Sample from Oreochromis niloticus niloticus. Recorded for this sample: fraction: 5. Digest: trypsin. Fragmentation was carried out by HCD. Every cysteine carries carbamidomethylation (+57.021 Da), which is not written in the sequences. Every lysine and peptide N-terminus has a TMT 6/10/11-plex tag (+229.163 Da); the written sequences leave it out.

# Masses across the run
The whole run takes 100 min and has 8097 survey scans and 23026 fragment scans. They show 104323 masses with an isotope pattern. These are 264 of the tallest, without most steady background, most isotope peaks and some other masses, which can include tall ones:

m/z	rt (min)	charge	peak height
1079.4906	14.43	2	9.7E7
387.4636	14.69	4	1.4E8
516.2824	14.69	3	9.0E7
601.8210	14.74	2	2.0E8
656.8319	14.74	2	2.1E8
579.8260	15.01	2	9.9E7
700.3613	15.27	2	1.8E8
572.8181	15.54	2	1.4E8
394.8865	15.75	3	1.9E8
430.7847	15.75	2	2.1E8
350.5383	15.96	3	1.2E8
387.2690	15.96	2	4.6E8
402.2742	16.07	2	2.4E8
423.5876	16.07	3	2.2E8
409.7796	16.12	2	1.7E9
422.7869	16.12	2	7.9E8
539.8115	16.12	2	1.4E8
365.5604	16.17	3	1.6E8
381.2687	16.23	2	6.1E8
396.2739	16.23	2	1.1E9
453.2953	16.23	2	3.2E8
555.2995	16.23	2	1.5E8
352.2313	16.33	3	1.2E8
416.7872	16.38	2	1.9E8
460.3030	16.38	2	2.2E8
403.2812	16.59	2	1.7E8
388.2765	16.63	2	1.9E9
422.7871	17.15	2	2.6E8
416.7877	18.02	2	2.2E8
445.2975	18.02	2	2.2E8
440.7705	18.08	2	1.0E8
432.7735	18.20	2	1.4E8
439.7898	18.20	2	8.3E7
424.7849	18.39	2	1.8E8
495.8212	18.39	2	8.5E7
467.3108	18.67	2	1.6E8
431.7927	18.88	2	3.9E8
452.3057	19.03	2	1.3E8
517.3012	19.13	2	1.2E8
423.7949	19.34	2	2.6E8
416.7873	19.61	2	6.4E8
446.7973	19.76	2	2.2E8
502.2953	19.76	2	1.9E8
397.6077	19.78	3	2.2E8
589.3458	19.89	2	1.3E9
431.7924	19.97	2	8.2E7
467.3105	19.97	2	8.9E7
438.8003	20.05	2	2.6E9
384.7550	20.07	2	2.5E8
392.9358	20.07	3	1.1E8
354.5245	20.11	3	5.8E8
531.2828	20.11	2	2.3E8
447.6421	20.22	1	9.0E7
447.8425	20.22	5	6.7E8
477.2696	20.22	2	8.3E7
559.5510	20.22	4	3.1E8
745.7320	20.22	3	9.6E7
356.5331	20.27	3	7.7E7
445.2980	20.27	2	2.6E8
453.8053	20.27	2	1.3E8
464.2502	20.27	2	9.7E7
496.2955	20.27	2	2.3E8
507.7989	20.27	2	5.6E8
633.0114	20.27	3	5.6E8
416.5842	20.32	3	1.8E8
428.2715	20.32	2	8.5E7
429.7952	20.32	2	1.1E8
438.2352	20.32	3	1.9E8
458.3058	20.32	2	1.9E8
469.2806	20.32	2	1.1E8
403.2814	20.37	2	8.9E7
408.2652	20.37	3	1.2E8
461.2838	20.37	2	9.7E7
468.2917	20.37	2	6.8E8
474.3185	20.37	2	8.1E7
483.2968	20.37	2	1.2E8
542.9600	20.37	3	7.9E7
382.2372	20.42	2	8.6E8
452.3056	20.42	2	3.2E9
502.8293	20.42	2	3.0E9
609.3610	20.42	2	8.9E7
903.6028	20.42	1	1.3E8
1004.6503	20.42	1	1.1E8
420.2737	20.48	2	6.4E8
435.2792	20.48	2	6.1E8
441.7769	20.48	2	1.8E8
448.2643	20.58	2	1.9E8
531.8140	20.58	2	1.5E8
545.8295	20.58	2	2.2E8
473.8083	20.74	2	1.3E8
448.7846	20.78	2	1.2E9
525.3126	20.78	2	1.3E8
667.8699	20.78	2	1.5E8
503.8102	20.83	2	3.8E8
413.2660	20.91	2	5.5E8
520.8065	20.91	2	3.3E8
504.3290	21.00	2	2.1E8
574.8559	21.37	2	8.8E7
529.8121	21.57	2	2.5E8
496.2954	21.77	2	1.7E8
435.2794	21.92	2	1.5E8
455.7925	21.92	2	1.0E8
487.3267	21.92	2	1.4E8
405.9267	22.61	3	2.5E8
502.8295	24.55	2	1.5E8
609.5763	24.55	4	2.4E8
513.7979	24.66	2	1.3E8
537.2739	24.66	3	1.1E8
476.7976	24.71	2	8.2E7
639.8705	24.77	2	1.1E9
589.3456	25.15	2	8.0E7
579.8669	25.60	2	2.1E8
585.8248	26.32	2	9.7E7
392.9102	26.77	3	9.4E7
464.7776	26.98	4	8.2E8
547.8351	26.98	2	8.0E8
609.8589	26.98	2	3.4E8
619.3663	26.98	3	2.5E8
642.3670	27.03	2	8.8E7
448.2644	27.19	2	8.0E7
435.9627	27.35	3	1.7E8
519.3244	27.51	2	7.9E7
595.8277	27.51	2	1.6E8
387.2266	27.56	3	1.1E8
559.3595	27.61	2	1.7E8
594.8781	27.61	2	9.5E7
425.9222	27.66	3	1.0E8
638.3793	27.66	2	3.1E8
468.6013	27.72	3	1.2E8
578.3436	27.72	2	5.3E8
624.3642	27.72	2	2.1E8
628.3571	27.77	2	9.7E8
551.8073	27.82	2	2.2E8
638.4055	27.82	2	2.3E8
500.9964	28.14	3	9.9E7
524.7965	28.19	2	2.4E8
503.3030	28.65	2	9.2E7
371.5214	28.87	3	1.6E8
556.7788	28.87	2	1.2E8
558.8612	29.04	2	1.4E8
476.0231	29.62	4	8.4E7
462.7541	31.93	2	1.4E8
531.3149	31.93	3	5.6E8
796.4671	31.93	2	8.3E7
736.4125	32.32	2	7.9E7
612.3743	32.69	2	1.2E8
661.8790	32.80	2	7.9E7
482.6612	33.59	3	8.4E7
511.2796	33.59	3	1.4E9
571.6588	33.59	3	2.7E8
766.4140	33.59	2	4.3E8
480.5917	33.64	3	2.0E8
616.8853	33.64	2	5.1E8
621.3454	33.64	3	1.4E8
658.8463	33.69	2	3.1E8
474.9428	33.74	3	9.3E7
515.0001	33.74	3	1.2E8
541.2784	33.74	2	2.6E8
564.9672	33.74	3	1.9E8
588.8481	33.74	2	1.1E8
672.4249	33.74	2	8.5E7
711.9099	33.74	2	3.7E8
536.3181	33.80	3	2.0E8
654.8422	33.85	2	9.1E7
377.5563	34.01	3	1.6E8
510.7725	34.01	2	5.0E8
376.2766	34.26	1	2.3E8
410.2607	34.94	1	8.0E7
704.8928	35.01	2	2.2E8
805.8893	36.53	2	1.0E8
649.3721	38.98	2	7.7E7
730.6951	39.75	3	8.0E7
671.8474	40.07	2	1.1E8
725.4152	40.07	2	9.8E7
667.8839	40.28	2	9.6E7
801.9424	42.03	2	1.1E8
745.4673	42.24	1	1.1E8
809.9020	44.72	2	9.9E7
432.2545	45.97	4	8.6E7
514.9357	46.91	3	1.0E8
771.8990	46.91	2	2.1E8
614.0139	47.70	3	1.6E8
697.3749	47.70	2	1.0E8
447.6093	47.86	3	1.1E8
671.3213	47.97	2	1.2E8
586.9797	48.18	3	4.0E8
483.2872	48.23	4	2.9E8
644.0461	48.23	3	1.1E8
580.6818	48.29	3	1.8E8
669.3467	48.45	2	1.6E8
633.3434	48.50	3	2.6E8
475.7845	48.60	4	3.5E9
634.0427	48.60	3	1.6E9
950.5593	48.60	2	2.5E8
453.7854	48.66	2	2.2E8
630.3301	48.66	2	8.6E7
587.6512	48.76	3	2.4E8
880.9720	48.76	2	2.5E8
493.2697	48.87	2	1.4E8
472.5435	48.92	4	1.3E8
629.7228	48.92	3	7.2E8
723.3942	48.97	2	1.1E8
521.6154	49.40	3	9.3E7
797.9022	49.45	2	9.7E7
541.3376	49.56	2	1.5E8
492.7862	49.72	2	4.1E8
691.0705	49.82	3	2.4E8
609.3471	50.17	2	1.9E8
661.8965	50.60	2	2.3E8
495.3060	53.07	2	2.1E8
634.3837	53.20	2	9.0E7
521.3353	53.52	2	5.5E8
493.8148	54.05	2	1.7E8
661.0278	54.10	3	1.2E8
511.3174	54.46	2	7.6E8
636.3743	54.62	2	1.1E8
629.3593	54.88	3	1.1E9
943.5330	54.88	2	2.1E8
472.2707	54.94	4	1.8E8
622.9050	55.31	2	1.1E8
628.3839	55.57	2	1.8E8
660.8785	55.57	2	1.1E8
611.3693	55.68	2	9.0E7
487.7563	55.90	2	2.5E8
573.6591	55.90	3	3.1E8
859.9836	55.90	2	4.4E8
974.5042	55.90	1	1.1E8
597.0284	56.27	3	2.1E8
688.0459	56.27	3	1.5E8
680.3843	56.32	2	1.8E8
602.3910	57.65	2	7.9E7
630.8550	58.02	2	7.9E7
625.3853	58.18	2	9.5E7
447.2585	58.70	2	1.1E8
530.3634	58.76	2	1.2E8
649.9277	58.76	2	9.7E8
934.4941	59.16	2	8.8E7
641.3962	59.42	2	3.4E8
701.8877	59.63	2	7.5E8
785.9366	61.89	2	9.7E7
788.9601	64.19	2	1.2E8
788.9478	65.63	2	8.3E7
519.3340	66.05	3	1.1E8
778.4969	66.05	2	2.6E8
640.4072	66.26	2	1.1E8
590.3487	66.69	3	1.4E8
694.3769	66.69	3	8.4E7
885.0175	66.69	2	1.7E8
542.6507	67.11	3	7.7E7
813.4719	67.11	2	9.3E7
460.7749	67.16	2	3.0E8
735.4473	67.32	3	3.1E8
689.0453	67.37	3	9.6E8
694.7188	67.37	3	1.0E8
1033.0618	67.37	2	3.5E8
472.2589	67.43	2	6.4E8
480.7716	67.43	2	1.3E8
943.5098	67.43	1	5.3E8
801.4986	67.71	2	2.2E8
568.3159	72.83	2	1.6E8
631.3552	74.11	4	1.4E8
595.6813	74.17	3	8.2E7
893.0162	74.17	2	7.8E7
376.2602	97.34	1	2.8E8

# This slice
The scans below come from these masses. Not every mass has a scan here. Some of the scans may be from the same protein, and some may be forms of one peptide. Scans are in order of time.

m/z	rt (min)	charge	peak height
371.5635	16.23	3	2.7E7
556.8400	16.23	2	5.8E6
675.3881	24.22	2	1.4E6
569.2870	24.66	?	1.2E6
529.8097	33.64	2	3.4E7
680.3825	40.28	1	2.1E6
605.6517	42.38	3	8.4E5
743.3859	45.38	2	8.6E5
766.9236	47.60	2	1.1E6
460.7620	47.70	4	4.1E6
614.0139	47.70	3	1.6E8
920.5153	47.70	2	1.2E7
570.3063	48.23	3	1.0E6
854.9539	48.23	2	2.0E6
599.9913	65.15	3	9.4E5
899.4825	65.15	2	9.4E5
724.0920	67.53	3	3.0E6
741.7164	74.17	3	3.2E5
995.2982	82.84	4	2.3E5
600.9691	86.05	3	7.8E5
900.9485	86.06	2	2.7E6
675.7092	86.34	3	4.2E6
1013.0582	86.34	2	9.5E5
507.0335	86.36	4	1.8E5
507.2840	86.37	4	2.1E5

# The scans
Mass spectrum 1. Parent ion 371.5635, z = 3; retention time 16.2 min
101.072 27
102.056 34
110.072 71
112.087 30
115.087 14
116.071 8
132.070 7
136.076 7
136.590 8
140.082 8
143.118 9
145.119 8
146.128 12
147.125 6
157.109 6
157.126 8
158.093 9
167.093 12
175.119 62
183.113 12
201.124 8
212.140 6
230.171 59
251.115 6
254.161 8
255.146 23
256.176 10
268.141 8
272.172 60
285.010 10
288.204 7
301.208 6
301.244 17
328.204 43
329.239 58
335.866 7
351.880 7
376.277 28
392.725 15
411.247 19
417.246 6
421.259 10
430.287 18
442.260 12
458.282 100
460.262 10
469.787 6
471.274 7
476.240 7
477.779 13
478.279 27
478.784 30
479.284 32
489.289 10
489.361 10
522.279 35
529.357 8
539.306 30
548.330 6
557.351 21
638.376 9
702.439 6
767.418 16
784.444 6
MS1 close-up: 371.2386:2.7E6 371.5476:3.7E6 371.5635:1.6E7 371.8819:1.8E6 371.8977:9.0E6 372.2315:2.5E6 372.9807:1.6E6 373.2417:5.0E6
Peak assignments: 101.072: immonium Q, 102.056: immonium E, 112.087: immonium R-NH3, 136.590: y2²⁺, 157.109: y1-H2O, 158.093: y1-NH3, 175.119: y1, 230.171: cleaved tag, 254.161: y2-H2O, 255.146: y2-NH3, 272.172: y2, 301.244: a1, 328.204: y5²⁺, 329.239: b1, 392.725: y6²⁺, 411.247: y3-NH3, 421.259: b5²⁺, 430.287: a2, 458.282: b2, 469.787: b6²⁺, 529.357: a3, 539.306: y4-NH3, 557.351: b3, 638.376: y5-NH3, 767.418: y6-NH3, 784.444: y6
Best match: VEVQRPR
Match probability: 0.95
Alternative assignments: none in contention
From: Glucosidase 2 subunit beta (PRKCSH, I3IZ89)

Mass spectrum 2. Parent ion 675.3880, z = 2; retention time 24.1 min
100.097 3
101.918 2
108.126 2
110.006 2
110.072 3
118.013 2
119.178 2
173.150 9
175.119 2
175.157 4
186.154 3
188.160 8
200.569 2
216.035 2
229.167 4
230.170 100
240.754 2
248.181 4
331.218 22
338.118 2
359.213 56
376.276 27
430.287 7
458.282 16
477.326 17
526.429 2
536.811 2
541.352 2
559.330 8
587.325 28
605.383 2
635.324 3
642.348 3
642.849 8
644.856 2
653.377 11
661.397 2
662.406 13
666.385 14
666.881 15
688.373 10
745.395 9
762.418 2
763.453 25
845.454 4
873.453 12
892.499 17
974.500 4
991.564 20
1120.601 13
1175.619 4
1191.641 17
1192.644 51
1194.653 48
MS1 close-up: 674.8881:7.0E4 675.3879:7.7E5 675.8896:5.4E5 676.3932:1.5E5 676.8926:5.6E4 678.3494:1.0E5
Peak assignments: 230.170: cleaved tag, 331.218: a1, 359.213: b1, 376.276: y1, 430.287: a2, 458.282: b2, 477.326: y2, 559.330: a3, 587.325: b3, 605.383: y3, 662.406: y4, 666.385: p-H2O²⁺, 666.881: p-NH3²⁺, 688.373: b4, 745.395: b5, 763.453: y5, 845.454: a6, 873.453: b6, 892.499: y6, 974.500: b7, 991.564: y7
Best match: EVETGQTK
Match probability: 0.99
Alternative assignments: none in contention
From: Tripartite motif containing 25 (LOC100711119, I3J5Q6)

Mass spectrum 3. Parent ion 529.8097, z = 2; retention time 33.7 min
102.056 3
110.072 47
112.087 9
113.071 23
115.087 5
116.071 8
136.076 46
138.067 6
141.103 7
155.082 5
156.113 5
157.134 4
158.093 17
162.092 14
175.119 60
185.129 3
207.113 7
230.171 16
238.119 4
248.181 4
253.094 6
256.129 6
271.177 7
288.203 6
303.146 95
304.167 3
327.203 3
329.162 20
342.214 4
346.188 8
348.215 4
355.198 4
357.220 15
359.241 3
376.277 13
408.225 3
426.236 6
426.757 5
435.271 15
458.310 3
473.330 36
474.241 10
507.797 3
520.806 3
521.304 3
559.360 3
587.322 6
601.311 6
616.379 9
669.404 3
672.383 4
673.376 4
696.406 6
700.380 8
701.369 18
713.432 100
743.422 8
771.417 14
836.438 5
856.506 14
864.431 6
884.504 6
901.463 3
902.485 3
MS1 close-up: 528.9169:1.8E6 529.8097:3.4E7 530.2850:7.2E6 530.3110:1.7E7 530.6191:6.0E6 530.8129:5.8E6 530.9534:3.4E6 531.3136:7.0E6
Peak assignments: -
Best match: none found

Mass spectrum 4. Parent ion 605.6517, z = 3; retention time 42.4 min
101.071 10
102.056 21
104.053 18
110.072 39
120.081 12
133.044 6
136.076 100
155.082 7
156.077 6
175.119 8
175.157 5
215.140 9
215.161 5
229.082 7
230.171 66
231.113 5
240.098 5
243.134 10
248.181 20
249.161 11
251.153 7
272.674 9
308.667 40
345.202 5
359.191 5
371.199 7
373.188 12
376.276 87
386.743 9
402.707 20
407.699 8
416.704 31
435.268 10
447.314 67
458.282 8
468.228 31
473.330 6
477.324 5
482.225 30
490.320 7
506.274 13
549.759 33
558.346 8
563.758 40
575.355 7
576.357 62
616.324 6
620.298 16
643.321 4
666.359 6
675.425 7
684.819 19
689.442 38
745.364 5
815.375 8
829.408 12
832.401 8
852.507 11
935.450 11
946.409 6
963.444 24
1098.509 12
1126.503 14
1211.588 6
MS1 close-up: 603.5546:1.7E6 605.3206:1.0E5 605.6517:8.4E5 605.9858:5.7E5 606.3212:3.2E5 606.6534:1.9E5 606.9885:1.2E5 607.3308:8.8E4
Peak assignments: 102.056: immonium E, 104.053: immonium M, 136.076: immonium Y, 215.140: LE-CO internal, 230.171: cleaved tag, 243.134: LE internal, 251.153: b2²⁺, 308.667: b3²⁺, 373.188: b4²⁺, 376.276: y1, 407.699: b5-H2O²⁺, 416.704: b5²⁺, 447.314: y2, 482.225: b6²⁺, 558.346: y3-H2O, 563.758: b7²⁺, 576.357: y3, 616.324: b3, 620.298: b8²⁺, 684.819: b9²⁺, 689.442: y4, 745.364: b4, 815.375: b5-NH3, 832.401: b5, 852.507: y5, 935.450: a6, 946.409: b6-NH3, 963.444: b6, 1098.509: a7, 1126.503: b7
Best match: RDDESMYLEAK
Match probability: 0.99
Alternative assignments: none in contention
From: Actin related protein 2/3 complex, subunit 2 (ARPC2, A0A669C0Z2)

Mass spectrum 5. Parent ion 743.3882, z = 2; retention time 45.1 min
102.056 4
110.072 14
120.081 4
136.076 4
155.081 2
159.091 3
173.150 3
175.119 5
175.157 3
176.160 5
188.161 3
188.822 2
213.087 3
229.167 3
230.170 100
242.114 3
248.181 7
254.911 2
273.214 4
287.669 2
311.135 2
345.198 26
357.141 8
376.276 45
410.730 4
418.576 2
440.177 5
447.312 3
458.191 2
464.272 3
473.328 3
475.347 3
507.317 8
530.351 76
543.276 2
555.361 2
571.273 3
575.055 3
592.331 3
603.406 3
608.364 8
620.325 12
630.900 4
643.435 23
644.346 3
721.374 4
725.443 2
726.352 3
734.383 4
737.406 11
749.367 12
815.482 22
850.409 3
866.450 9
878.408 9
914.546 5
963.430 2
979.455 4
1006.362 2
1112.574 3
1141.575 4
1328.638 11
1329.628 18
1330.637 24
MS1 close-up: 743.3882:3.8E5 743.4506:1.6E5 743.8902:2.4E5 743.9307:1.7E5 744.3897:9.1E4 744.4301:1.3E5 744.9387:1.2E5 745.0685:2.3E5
Peak assignments: 102.056: immonium E, 120.081: immonium F, 230.170: cleaved tag, 345.198: b1, 376.276: y1, 464.272: a2, 507.317: y2, 592.331: a3, 608.364: y3, 620.325: b3, 721.374: a4, 734.383: p-H2O²⁺, 737.406: y4, 749.367: b4, 850.409: a5, 866.450: y5, 878.408: b5, 979.455: b6, 1141.575: y7
Best match: DFQEETMK
Match probability: 0.99
Alternative assignments: none in contention
From: La ribonucleoprotein 1, translational regulator (LARP1, A0A669E429)

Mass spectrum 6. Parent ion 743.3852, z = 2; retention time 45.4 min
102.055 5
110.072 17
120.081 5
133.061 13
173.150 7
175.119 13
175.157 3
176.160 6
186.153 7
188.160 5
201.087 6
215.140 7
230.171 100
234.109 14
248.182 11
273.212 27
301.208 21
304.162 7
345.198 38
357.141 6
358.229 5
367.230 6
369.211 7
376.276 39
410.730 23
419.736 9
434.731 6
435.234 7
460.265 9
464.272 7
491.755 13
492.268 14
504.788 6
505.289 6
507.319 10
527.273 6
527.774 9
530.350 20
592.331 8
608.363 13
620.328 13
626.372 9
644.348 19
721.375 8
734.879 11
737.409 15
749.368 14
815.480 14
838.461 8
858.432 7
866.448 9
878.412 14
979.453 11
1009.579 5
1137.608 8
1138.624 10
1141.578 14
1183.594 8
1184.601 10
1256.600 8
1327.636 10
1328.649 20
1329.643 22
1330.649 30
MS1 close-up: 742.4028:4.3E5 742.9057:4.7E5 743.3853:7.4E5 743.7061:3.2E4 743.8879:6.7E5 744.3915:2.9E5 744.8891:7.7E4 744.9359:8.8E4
Same precursor as scan 5 and at about the same time. Recurring here: that scan's b5, b6, y1, y2, y3, y4, y5 and y7.
Peak assignments: 102.055: immonium E, 120.081: immonium F, 230.171: cleaved tag, 345.198: b1, 369.211: y4²⁺, 376.276: y1, 464.272: a2, 492.268: b2, 507.319: y2, 592.331: a3, 608.363: y3, 620.328: b3, 721.375: a4, 734.879: p-NH3²⁺, 737.409: y4, 749.368: b4, 866.448: y5, 878.412: b5, 979.453: b6, 1141.578: y7
Best match: DFQEETMK
Match probability: 0.99
Alternative assignments: none in contention
From: La ribonucleoprotein 1, translational regulator (LARP1, A0A669E429)

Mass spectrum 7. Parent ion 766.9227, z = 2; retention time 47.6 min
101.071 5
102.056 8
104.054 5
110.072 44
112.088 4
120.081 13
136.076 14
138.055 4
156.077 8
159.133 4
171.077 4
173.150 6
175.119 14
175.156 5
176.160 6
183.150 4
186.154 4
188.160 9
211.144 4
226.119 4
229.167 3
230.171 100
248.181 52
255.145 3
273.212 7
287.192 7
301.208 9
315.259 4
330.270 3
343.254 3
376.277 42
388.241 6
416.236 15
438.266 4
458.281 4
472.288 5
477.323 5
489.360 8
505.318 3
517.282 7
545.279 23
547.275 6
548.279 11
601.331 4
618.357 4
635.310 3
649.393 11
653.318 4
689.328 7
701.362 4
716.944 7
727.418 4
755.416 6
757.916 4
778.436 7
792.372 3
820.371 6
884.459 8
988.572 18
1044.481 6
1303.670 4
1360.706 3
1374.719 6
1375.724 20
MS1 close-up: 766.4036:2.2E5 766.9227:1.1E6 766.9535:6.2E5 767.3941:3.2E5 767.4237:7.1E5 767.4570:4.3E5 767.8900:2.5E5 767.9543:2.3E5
Peak assignments: 102.056: immonium E, 230.171: cleaved tag, 287.192: b1, 376.277: y1, 388.241: a2, 416.236: b2, 489.360: y2, 517.282: a3, 545.279: b3, 649.393: y3, 727.418: a5, 755.416: b5, 757.916: p-H2O²⁺, 778.436: y4, 884.459: b6, 988.572: y6, 1044.481: b7
Best match: GEEPIECIK
Match probability: 0.99
Alternative assignments: none in contention
From: La ribonucleoprotein 1B (larp1b, I3K3A7)

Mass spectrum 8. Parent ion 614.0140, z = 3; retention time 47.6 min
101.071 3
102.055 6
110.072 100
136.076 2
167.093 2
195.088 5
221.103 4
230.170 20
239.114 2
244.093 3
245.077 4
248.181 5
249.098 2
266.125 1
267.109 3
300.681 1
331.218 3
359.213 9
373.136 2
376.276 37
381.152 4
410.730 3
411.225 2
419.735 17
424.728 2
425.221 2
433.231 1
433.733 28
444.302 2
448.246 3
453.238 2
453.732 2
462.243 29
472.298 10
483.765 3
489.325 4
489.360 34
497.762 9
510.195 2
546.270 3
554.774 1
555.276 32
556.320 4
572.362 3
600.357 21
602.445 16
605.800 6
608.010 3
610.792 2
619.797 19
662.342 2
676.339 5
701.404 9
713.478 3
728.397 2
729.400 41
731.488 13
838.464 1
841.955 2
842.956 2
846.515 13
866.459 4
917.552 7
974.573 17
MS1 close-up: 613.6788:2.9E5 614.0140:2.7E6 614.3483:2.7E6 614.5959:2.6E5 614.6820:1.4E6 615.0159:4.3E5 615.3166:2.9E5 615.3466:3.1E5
Peak assignments: 101.071: immonium Q, 102.055: immonium E, 110.072: immonium H, 167.093: HG-CO internal, 195.088: HG internal, 230.170: cleaved tag, 239.114: EH-CO internal, 244.093: GAD internal, 245.077: DE internal, 249.098: EH-H2O internal, 266.125: HGA internal, 267.109: EH internal, 331.218: a1, 359.213: b1, 373.136: GADE internal, 376.276: y1, 381.152: HGAD internal, 424.728: b5-H2O²⁺, 425.221: b5-NH3²⁺, 433.733: b5²⁺, 444.302: a2, 453.238: b6-H2O²⁺, 453.732: b6-NH3²⁺, 462.243: b6²⁺, 472.298: b2, 489.360: y2, 497.762: b7²⁺, 546.270: b8-H2O²⁺, 555.276: b8²⁺, 556.320: y8²⁺, 572.362: a3, 600.357: b3, 602.445: y3, 608.010: p-H2O³⁺, 610.792: b9-H2O²⁺, 619.797: b9²⁺, 676.339: b10²⁺, 701.404: a4, 713.478: y4-H2O, 729.400: b4, 731.488: y4, 838.464: a5, 846.515: y5, 866.459: b5, 917.552: y6, 974.573: y7
Best match: ELQEHGADELLK
Match probability: 0.99
Alternative assignments: none in contention
From: Actin related protein 2/3 complex, subunit 2 (ARPC2, A0A669C0Z2)

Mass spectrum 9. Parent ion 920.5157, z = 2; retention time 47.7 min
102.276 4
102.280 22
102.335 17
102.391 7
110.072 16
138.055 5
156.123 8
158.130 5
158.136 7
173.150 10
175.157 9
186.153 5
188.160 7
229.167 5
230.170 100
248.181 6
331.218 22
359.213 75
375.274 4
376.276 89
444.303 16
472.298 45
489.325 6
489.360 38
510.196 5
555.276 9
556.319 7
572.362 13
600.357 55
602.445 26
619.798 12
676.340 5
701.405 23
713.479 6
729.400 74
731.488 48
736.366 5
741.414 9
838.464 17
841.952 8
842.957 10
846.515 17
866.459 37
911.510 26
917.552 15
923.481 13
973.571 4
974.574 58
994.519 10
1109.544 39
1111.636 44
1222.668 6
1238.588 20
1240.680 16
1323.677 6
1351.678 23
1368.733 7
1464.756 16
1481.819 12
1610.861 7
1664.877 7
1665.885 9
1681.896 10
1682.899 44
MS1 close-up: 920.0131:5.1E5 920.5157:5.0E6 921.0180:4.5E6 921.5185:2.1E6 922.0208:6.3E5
The same neutral mass as scan 8, in a different charge state and at about the same time. The peaks in common include that scan's y1, y2, y3, y4, y5, y6, y7 and y8²⁺.
Peak assignments: 110.072: immonium H, 230.170: cleaved tag, 331.218: a1, 359.213: b1, 376.276: y1, 444.303: a2, 472.298: b2, 489.360: y2, 555.276: b8²⁺, 556.319: y8²⁺, 572.362: a3, 600.357: b3, 602.445: y3, 619.798: b9²⁺, 676.340: b10²⁺, 701.405: a4, 713.479: y4-H2O, 729.400: b4, 731.488: y4, 741.414: y11²⁺, 838.464: a5, 846.515: y5, 866.459: b5, 911.510: p-H2O²⁺, 917.552: y6, 923.481: b6, 974.574: y7, 994.519: b7, 1109.544: b8, 1111.636: y8, 1222.668: y9-H2O, 1238.588: b9, 1240.680: y9, 1323.677: a10, 1351.678: b10, 1368.733: y10, 1464.756: b11, 1481.819: y11
Best match: ELQEHGADELLK
Match probability: 0.99
Alternative assignments: none in contention
From: Actin related protein 2/3 complex, subunit 2 (ARPC2, A0A669C0Z2)

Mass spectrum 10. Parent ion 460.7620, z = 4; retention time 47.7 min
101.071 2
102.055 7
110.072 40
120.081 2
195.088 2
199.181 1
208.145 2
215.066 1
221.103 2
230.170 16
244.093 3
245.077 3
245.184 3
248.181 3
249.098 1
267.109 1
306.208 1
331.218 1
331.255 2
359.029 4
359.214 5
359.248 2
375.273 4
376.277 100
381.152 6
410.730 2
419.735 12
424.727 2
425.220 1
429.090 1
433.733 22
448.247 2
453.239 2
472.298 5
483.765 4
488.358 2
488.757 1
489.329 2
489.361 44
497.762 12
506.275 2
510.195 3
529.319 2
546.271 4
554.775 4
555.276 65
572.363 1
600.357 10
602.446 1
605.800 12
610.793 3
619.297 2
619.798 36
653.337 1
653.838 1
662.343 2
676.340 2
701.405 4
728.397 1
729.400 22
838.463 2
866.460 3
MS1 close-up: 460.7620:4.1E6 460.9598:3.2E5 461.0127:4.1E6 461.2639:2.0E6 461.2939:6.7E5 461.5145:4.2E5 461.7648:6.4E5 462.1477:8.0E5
The same neutral mass as scan 8, at another charge and at about the same time. Recurring here: scan 8's b5²⁺, b7²⁺, b8²⁺, b9²⁺, b10²⁺, y1, y2 and y3.
Peak assignments: 101.071: immonium Q, 102.055: immonium E, 110.072: immonium H, 195.088: HG internal, 230.170: cleaved tag, 244.093: GAD internal, 245.077: DE internal, 245.184: y2²⁺, 249.098: EH-H2O internal, 267.109: EH internal, 331.218: a1, 359.214: b1, 359.248: y1-NH3, 376.277: y1, 381.152: HGAD internal, 424.727: b5-H2O²⁺, 425.220: b5-NH3²⁺, 433.733: b5²⁺, 453.239: b6-H2O²⁺, 472.298: b2, 488.757: b7-H2O²⁺, 489.361: y2, 497.762: b7²⁺, 546.271: b8-H2O²⁺, 555.276: b8²⁺, 572.363: a3, 600.357: b3, 602.446: y3, 610.793: b9-H2O²⁺, 619.798: b9²⁺, 676.340: b10²⁺, 701.405: a4, 729.400: b4, 838.463: a5, 866.460: b5
Best match: ELQEHGADELLK
Match probability: 0.99
Alternative assignments: none in contention
From: Actin related protein 2/3 complex, subunit 2 (ARPC2, A0A669C0Z2)

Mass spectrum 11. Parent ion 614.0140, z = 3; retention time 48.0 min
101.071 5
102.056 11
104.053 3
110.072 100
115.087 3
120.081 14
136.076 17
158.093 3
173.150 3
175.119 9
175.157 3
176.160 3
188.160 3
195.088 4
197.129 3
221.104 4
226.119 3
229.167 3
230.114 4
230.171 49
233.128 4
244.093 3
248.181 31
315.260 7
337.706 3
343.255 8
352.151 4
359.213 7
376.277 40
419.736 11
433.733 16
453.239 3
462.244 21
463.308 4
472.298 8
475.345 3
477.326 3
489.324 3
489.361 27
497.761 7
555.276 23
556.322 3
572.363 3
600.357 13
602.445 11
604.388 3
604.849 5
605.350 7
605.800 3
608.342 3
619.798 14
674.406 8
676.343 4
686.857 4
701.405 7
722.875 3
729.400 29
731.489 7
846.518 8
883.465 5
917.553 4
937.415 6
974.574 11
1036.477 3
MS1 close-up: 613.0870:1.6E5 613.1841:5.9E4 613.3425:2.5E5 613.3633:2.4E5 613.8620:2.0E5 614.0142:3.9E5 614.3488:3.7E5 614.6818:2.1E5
Same precursor as scan 8 and at about the same time. Recurring here: scan 8's y1, y2, y3, y4, y5, y6, y7 and y8²⁺.
Peak assignments: 101.071: immonium Q, 102.056: immonium E, 110.072: immonium H, 195.088: HG internal, 230.171: cleaved tag, 244.093: GAD internal, 359.213: b1, 376.277: y1, 433.733: b5²⁺, 453.239: b6-H2O²⁺, 462.244: b6²⁺, 472.298: b2, 489.361: y2, 497.761: b7²⁺, 555.276: b8²⁺, 556.322: y8²⁺, 572.363: a3, 600.357: b3, 602.445: y3, 608.342: p-NH3³⁺, 619.798: b9²⁺, 676.343: b10²⁺, 701.405: a4, 729.400: b4, 731.489: y4, 846.518: y5, 917.553: y6, 974.574: y7
Best match: ELQEHGADELLK
Match probability: 0.99
Alternative assignments: none in contention
From: Actin related protein 2/3 complex, subunit 2 (ARPC2, A0A669C0Z2)

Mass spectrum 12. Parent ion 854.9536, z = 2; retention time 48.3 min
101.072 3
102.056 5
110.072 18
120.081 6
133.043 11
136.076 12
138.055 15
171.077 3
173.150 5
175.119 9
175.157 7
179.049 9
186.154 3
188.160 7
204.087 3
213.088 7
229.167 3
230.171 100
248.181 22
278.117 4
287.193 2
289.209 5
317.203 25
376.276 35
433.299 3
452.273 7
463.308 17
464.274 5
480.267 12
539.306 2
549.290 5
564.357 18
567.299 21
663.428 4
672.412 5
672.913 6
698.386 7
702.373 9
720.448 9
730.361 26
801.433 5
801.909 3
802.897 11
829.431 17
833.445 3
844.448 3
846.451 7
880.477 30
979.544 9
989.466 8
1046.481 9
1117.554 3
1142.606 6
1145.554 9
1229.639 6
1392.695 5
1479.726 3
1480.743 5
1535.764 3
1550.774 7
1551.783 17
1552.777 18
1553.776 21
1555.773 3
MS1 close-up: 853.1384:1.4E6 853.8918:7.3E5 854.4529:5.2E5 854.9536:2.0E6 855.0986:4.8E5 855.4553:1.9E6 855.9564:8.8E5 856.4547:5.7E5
Peak assignments: 133.043: immonium C(cam), 136.076: immonium Y, 230.171: cleaved tag, 289.209: a1, 317.203: b1, 376.276: y1, 452.273: a2, 463.308: y2, 480.267: b2, 539.306: a3, 549.290: b3-H2O, 564.357: y3, 567.299: b3, 663.428: y4, 720.448: y5, 730.361: b4, 801.433: a5, 829.431: b5, 880.477: y6, 979.544: y7, 989.466: b6, 1046.481: b7, 1117.554: a8, 1142.606: y8, 1145.554: b8, 1229.639: y9, 1392.695: y10
Best match: SYSYVCGVTSK
Match probability: 0.99
Alternative assignments: none in contention
From: GMP synthase [glutamine-hydrolyzing] (GMPS, A0A669CIX9)

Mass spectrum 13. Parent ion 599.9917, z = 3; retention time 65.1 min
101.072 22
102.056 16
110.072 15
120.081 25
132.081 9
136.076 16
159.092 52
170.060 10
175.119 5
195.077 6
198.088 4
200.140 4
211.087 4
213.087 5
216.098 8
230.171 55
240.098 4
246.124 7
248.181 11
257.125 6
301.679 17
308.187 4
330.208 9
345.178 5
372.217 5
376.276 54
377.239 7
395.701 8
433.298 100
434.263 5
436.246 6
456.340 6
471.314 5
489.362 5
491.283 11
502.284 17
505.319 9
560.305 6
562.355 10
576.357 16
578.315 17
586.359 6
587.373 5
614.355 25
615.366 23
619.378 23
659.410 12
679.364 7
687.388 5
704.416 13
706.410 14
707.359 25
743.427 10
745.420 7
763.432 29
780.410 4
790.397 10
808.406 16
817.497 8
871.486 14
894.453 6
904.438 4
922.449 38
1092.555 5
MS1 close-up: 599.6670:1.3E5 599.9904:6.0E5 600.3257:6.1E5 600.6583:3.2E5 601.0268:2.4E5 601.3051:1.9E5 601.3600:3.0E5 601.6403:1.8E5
Peak assignments: 102.056: immonium E, 120.081: immonium F, 159.092: immonium W, 198.088: TN-H2O internal, 216.098: TN internal, 230.171: cleaved tag, 301.679: y3-NH3²⁺, 376.276: y1, 377.239: b1, 433.298: y2, 434.263: b2, 491.283: b3, 560.305: b4-H2O, 578.315: b4, 619.378: y3, 679.364: a5, 706.410: y4, 707.359: b5, 745.420: y5-H2O, 763.432: y5, 780.410: a6, 790.397: b6-H2O, 808.406: b6, 894.453: a7, 904.438: b7-H2O, 922.449: b7, 1092.555: b9
Best match: FGGSETNLGSWGK
Match probability: 0.99
Alternative assignments: none in contention
From: Glucosidase 2 subunit beta (PRKCSH, I3IZ89)

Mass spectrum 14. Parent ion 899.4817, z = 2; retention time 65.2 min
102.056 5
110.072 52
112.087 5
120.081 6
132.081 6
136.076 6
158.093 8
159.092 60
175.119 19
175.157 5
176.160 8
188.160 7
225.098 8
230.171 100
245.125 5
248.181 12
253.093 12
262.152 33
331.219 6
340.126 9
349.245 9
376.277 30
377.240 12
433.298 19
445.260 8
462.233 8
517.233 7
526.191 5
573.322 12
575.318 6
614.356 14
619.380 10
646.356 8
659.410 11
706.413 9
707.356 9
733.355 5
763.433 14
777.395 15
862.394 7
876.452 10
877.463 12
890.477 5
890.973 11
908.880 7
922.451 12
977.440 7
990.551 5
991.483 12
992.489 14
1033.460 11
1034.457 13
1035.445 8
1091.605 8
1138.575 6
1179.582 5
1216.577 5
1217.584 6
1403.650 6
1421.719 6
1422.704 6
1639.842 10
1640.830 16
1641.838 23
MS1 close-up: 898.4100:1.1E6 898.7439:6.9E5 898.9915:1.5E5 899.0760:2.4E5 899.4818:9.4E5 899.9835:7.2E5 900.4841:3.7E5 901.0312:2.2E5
The same neutral mass as scan 13, at another charge and at about the same time. Recurring here: scan 13's b1, b5, b7, y1, y2, y3, y4 and y5.
Peak assignments: 102.056: immonium E, 120.081: immonium F, 159.092: immonium W, 230.171: cleaved tag, 349.245: a1, 376.277: y1, 377.240: b1, 433.298: y2, 619.380: y3, 706.413: y4, 707.356: b5, 763.433: y5, 890.477: p-H2O²⁺, 890.973: p-NH3²⁺, 922.451: b7, 990.551: y7, 1091.605: y8, 1179.582: b10, 1421.719: y12, 1422.704: b12
Best match: FGGSETNLGSWGK
Match probability: 0.99
Alternative assignments: none in contention
From: Glucosidase 2 subunit beta (PRKCSH, I3IZ89)

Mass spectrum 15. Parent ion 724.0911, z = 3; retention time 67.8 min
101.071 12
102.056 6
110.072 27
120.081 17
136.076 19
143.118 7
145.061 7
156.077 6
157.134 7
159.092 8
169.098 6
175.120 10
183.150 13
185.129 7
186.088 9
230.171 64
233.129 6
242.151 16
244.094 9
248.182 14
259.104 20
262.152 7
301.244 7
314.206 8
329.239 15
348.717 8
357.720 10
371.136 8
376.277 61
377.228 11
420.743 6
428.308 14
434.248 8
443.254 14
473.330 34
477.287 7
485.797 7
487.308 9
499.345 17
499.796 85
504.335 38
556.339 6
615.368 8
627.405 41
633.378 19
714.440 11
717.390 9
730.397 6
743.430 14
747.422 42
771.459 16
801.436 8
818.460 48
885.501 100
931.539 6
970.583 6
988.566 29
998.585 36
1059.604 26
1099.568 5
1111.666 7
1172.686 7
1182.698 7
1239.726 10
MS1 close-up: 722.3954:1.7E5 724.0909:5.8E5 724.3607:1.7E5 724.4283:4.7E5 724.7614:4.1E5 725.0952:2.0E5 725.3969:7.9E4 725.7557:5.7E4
Peak assignments: 101.071: immonium Q, 102.056: immonium E, 145.061: SG internal, 157.134: IA-CO internal, 185.129: IA internal, 186.088: AN internal, 230.171: cleaved tag, 242.151: IAG internal, 244.094: NE internal, 259.104: SGN internal, 301.244: a1, 329.239: b1, 376.277: y1, 428.308: b2, 487.308: y2-NH3, 499.345: b3, 504.335: y2, 615.368: y3-H2O, 627.405: b4, 633.378: y3, 714.440: b5, 730.397: y4-NH3, 747.422: y4, 771.459: b6, 801.436: y5-NH3, 818.460: y5, 885.501: b7, 931.539: y6, 988.566: y7, 998.585: b8, 1059.604: y8, 1111.666: b9, 1172.686: y9, 1182.698: b10, 1239.726: b11
Best match: VVAQSGNIIAGIANEQK
Match probability: 0.99
Alternative assignments: none in contention
From: GMP synthase [glutamine-hydrolyzing] (GMPS, A0A669CIX9)

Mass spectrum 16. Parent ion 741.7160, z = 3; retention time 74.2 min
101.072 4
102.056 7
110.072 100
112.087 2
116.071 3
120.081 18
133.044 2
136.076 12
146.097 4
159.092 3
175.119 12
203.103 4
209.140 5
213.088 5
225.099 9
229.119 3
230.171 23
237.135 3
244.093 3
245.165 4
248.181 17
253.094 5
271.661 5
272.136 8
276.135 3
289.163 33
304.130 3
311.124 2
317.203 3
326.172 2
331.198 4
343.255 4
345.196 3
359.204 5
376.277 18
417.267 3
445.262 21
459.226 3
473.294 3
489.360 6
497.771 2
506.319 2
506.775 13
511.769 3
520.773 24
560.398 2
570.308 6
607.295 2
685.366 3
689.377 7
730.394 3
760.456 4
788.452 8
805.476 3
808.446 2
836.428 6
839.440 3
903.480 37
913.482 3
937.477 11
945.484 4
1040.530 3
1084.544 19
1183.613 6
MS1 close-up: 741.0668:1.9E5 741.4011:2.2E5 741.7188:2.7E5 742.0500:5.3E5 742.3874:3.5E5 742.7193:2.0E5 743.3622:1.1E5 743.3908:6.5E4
Peak assignments: 101.072: immonium Q, 110.072: immonium H, 112.087: immonium R-NH3, 120.081: immonium F, 175.119: y1, 209.140: HV-CO internal, 225.099: DH-CO internal, 230.171: cleaved tag, 237.135: HV internal, 253.094: DH internal, 272.136: y2-NH3, 289.163: y2, 317.203: b1, 417.267: a2, 445.262: b2, 459.226: PFVD internal, 511.769: b7-H2O²⁺, 520.773: b7²⁺, 570.308: b8²⁺, 685.366: b10-H2O²⁺, 689.377: b4, 760.456: a5, 788.452: b5, 836.428: y7, 903.480: b6, 937.477: y8, 1040.530: b7, 1084.544: y9, 1183.613: y10
Best match: SQPFVDHVFTFTIADNR
Match probability: 0.99
Alternative assignments: none in contention
From: Ribosome biogenesis protein BRX1 homolog (BRIX1, I3JLJ3)

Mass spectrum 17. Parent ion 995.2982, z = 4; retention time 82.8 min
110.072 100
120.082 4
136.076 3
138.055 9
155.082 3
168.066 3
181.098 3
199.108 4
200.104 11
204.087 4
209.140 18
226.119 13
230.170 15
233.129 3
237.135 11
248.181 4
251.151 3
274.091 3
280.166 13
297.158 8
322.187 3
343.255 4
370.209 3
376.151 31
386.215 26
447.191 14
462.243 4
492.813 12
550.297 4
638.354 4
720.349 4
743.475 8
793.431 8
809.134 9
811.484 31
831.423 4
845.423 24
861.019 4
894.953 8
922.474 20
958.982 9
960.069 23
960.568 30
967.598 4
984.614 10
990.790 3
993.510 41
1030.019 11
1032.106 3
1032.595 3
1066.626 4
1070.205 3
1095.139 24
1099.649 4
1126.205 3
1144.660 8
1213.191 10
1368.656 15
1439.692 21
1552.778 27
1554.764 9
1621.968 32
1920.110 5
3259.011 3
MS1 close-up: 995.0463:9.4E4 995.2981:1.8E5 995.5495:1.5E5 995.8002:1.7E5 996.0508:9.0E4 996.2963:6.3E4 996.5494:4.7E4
Peak assignments: 110.072: immonium H, 136.076: immonium Y, 155.082: PG internal, 181.098: PT-H2O internal, 199.108: PT internal, 200.104: QA internal, 209.140: HV-CO internal, 226.119: PQ internal, 230.170: cleaved tag, 237.135: HV internal, 251.151: IH internal, 297.158: PQA internal, 322.187: AIH internal, 343.255: b1, 376.151: PYD internal, 386.215: y4, 447.191: APYD internal, 492.813: y7²⁺, 638.354: PQALLD internal, 743.475: y5, 793.431: b5, 809.134: y22³⁺, 811.484: y13²⁺, 845.423: b13²⁺, 861.019: y14²⁺, 894.953: b14²⁺, 922.474: b6, 958.982: b16²⁺, 960.069: y16²⁺, 960.568: y16²⁺+i, 967.598: y7-NH3, 984.614: y7, 990.790: p-NH3⁴⁺, 993.510: b7, 1030.019: b18²⁺, 1066.626: y19²⁺, 1095.139: y20²⁺, 1099.649: y8, 1144.660: y21²⁺, 1213.191: y22²⁺, 1368.656: b10, 1439.692: b11, 1552.778: b12, 1621.968: y13
Best match: LGYTEEAPYDAIHVGAAAPTVPQALLDQLKPGGR picked at isotope +1
Match probability: 0.99
Alternative assignments: none in contention
From: Protein-L-isoaspartate O-methyltransferase (PCMT1, I3JDR8)

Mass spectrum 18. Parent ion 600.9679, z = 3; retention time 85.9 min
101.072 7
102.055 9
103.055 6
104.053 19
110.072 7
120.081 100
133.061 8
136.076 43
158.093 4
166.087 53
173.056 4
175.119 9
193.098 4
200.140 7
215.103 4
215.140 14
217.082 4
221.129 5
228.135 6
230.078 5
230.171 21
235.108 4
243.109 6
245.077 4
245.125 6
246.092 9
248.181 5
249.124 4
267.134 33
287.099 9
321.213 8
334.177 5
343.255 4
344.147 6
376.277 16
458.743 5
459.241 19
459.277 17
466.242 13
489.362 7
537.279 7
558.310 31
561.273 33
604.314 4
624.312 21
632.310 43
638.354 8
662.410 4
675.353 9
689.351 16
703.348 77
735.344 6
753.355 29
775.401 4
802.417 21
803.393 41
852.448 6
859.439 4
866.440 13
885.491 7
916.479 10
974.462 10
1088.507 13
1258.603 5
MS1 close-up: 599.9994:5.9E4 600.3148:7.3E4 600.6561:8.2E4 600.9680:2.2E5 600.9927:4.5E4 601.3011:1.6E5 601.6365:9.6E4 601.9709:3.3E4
Peak assignments: 120.081: immonium F, 136.076: immonium Y, 166.087: y1, 173.056: GD internal, 200.140: NI-CO internal, 215.140: IT internal, 217.082: TD internal, 228.135: NI internal, 230.078: DN internal, 230.171: cleaved tag, 249.124: y2-H2O, 267.134: y2, 287.099: GDN internal, 334.177: IGY internal, 561.273: b3, 604.314: a4, 632.310: b4, 675.353: a5, 703.348: b5, 802.417: b6, 859.439: b7, 974.462: b8, 1088.507: b9
Best match: DTDAAVGDNIGYITF
Match probability: 0.99
Alternative assignments: none in contention
From: Actin related protein 2/3 complex, subunit 2 (ARPC2, A0A669C0Z2)

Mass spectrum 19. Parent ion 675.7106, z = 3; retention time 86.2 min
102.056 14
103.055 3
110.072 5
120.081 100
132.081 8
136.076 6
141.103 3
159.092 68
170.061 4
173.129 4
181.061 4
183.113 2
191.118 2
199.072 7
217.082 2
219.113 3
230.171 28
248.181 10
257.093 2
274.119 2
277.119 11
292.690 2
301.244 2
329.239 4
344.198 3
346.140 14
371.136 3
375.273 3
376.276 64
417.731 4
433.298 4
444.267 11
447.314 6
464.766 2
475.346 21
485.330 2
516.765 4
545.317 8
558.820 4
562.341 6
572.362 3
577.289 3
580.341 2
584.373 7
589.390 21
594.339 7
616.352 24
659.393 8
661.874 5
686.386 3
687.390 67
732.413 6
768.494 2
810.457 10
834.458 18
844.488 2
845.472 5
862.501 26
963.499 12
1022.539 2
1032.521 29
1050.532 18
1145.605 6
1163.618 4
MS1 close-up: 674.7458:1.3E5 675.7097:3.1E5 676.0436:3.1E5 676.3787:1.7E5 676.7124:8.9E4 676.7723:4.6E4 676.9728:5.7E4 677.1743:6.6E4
Peak assignments: 102.056: immonium E, 120.081: immonium F, 159.092: immonium W, 191.118: AF-CO internal, 199.072: DT-H2O internal, 217.082: DT internal, 219.113: AF internal, 230.171: cleaved tag, 274.119: WS internal, 277.119: FE internal, 301.244: a1, 329.239: b1, 376.276: y1, 444.267: b2, 475.346: y2, 545.317: b3, 572.362: y3-NH3, 589.390: y3, 616.352: b4, 659.393: y4-NH3, 687.390: b5, 834.458: b6, 844.488: y5-H2O, 845.472: y5-NH3, 862.501: y5, 963.499: b7, 1022.539: a8, 1032.521: b8-H2O, 1050.532: b8, 1145.605: b9-H2O, 1163.618: b9
Best match: VDTAAFESIWSNVK
Match probability: 0.99
Alternative assignments: none in contention
From: Glucosidase 2 subunit beta (PRKCSH, I3IZ89)

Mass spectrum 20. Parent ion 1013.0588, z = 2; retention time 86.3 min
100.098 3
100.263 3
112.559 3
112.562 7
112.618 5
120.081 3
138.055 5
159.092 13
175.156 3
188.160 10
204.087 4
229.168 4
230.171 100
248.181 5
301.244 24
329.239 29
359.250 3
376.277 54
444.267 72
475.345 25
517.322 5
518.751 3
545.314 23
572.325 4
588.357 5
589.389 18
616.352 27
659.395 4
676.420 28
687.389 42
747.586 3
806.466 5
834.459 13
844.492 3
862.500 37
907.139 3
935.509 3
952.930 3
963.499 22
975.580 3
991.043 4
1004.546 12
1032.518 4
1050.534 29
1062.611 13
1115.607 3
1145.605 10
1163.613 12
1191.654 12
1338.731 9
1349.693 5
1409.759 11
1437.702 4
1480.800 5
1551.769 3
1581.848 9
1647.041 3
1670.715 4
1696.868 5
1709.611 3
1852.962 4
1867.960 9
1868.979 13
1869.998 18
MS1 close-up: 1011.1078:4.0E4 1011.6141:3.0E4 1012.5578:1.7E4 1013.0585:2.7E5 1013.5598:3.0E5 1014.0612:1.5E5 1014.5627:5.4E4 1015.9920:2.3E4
The same neutral mass as scan 19, in a different charge state and at about the same time. Recurring here: that scan's b6, b7, b8, b9, y1, y2, y3 and y5.
Peak assignments: 120.081: immonium F, 159.092: immonium W, 230.171: cleaved tag, 301.244: a1, 329.239: b1, 359.250: y1-NH3, 376.277: y1, 444.267: b2, 475.345: y2, 517.322: a3, 545.314: b3, 588.357: a4, 589.389: y3, 616.352: b4, 659.395: y4-NH3, 676.420: y4, 687.389: b5, 806.466: a6, 834.459: b6, 844.492: y5-H2O, 862.500: y5, 935.509: a7, 963.499: b7, 975.580: y6, 1004.546: p-NH3²⁺, 1032.518: b8-H2O, 1050.534: b8, 1062.611: y7, 1145.605: b9-H2O, 1163.613: b9, 1191.654: y8, 1338.731: y9, 1349.693: b10, 1409.759: y10, 1480.800: y11, 1581.848: y12, 1696.868: y13
Best match: VDTAAFESIWSNVK
Match probability: 0.99
Alternative assignments: none in contention
From: Glucosidase 2 subunit beta (PRKCSH, I3IZ89)

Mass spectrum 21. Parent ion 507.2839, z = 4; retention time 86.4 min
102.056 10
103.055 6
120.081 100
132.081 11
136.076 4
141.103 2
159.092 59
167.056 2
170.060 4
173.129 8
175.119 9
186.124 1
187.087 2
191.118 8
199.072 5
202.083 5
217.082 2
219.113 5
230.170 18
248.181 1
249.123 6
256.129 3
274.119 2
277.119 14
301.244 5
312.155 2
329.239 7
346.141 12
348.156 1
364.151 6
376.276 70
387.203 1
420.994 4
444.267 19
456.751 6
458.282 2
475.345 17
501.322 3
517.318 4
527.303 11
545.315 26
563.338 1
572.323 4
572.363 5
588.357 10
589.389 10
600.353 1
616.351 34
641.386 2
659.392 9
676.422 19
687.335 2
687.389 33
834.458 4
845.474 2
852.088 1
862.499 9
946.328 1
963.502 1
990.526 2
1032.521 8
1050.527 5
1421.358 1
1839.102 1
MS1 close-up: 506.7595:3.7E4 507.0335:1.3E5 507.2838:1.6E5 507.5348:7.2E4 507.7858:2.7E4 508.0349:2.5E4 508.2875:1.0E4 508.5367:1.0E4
Peak assignments: 102.056: immonium E, 120.081: immonium F, 159.092: immonium W, 191.118: AF-CO internal, 199.072: DT-H2O internal, 202.083: SN internal, 217.082: DT internal, 219.113: AF internal, 230.170: cleaved tag, 249.123: FE-CO internal, 274.119: WS internal, 277.119: FE internal, 301.244: a1, 329.239: b1, 346.141: FES-H2O internal, 348.156: AFE internal, 364.151: FES internal, 376.276: y1, 387.203: SIW internal, 444.267: b2, 475.345: y2, 517.318: a3, 527.303: b3-H2O, 545.315: b3, 572.363: y3-NH3, 588.357: a4, 589.389: y3, 616.351: b4, 659.392: y4-NH3, 676.422: y4, 687.389: b5, 834.458: b6, 845.474: y5-NH3, 862.499: y5, 963.502: b7, 1032.521: b8-H2O, 1050.527: b8
Best match: VDTAAFESIWSNVK picked at isotope +1
Match probability: 0.99
Alternative assignments: none in contention
From: Glucosidase 2 subunit beta (PRKCSH, I3IZ89)

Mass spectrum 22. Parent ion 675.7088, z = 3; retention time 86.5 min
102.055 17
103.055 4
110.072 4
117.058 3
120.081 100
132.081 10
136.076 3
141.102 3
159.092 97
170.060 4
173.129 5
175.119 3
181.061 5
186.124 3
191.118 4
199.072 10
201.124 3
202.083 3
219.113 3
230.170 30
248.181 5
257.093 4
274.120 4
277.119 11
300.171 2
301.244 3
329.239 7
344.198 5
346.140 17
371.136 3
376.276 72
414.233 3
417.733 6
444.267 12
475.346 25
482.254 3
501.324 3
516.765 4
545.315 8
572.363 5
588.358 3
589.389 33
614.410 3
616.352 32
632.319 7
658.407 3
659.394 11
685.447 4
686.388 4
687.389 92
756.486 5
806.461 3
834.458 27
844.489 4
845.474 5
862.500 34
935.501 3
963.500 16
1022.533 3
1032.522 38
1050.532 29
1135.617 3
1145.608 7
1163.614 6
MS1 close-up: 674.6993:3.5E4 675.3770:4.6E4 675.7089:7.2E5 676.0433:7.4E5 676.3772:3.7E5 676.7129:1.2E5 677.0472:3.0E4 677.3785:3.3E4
Same neutral mass as scan 20, at another charge and at about the same time. The peaks in common include that scan's b6, b7, b8, b9, y1, y2, y3 and y5.
Peak assignments: 102.055: immonium E, 120.081: immonium F, 159.092: immonium W, 173.129: SI-CO internal, 191.118: AF-CO internal, 201.124: SI internal, 202.083: SN internal, 219.113: AF internal, 230.170: cleaved tag, 274.120: WS internal, 277.119: FE internal, 300.171: IW internal, 301.244: a1, 329.239: b1, 376.276: y1, 444.267: b2, 475.346: y2, 545.315: b3, 572.363: y3-NH3, 588.358: a4, 589.389: y3, 616.352: b4, 658.407: y4-H2O, 659.394: y4-NH3, 687.389: b5, 806.461: a6, 834.458: b6, 844.489: y5-H2O, 845.474: y5-NH3, 862.500: y5, 935.501: a7, 963.500: b7, 1022.533: a8, 1032.522: b8-H2O, 1050.532: b8, 1135.617: a9, 1145.608: b9-H2O, 1163.614: b9
Best match: VDTAAFESIWSNVK
Match probability: 0.99
Alternative assignments: none in contention
From: Glucosidase 2 subunit beta (PRKCSH, I3IZ89)

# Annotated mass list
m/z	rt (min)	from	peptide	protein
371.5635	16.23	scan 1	VEVQRPR	PRKCSH
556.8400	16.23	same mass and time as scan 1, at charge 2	VEVQRPR	PRKCSH
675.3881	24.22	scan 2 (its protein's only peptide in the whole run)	EVETGQTK	Tripartite motif containing 25 (I3J5Q6) (rests on one peptide)
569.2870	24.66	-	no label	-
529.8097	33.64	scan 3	no label	-
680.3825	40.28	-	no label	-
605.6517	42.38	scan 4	RDDESMYLEAK	ARPC2
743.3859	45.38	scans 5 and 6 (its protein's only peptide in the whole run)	DFQEETMK	LARP1 (rests on one peptide)
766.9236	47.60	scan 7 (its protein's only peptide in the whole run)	GEEPIECIK	larp1b (rests on one peptide)
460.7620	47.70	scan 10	ELQEHGADELLK	ARPC2
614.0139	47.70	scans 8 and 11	ELQEHGADELLK	ARPC2
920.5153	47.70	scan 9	ELQEHGADELLK	ARPC2
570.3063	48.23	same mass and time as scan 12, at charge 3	SYSYVCGVTSK	GMPS
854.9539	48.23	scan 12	SYSYVCGVTSK	GMPS
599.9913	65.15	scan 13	FGGSETNLGSWGK	PRKCSH
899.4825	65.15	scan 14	FGGSETNLGSWGK	PRKCSH
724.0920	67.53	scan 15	VVAQSGNIIAGIANEQK	GMPS
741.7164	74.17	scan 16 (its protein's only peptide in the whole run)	SQPFVDHVFTFTIADNR	BRIX1 (rests on one peptide)
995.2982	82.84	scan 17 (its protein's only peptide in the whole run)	LGYTEEAPYDAIHVGAAAPTVPQALLDQLKPGGR picked at isotope +1	PCMT1 (rests on one peptide)
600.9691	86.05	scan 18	DTDAAVGDNIGYITF	ARPC2
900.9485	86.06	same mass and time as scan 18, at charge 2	DTDAAVGDNIGYITF	ARPC2
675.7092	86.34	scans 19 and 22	VDTAAFESIWSNVK	PRKCSH
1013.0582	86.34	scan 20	VDTAAFESIWSNVK	PRKCSH
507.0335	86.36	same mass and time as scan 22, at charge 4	VDTAAFESIWSNVK	PRKCSH
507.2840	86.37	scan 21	VDTAAFESIWSNVK picked at isotope +1	PRKCSH

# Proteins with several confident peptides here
- Scans 1, 13, 14, 19, 20, 21 and 22: 3 peptides of Glucosidase 2 subunit beta (PRKCSH, I3IZ89). These scans cover residues 18-24, 266-279 and 441-453 of its 530 residues.
- Scans 4, 8, 9, 10, 11 and 18: 3 peptides of Actin related protein 2/3 complex, subunit 2 (ARPC2, A0A669C0Z2). These scans cover residues 163-174, 244-254 and 308-322 of its 463 residues.
- Scans 12 and 15: 2 peptides of GMP synthase [glutamine-hydrolyzing] (GMPS, A0A669CIX9). These scans cover residues 177-193 and 536-546 of its 704 residues.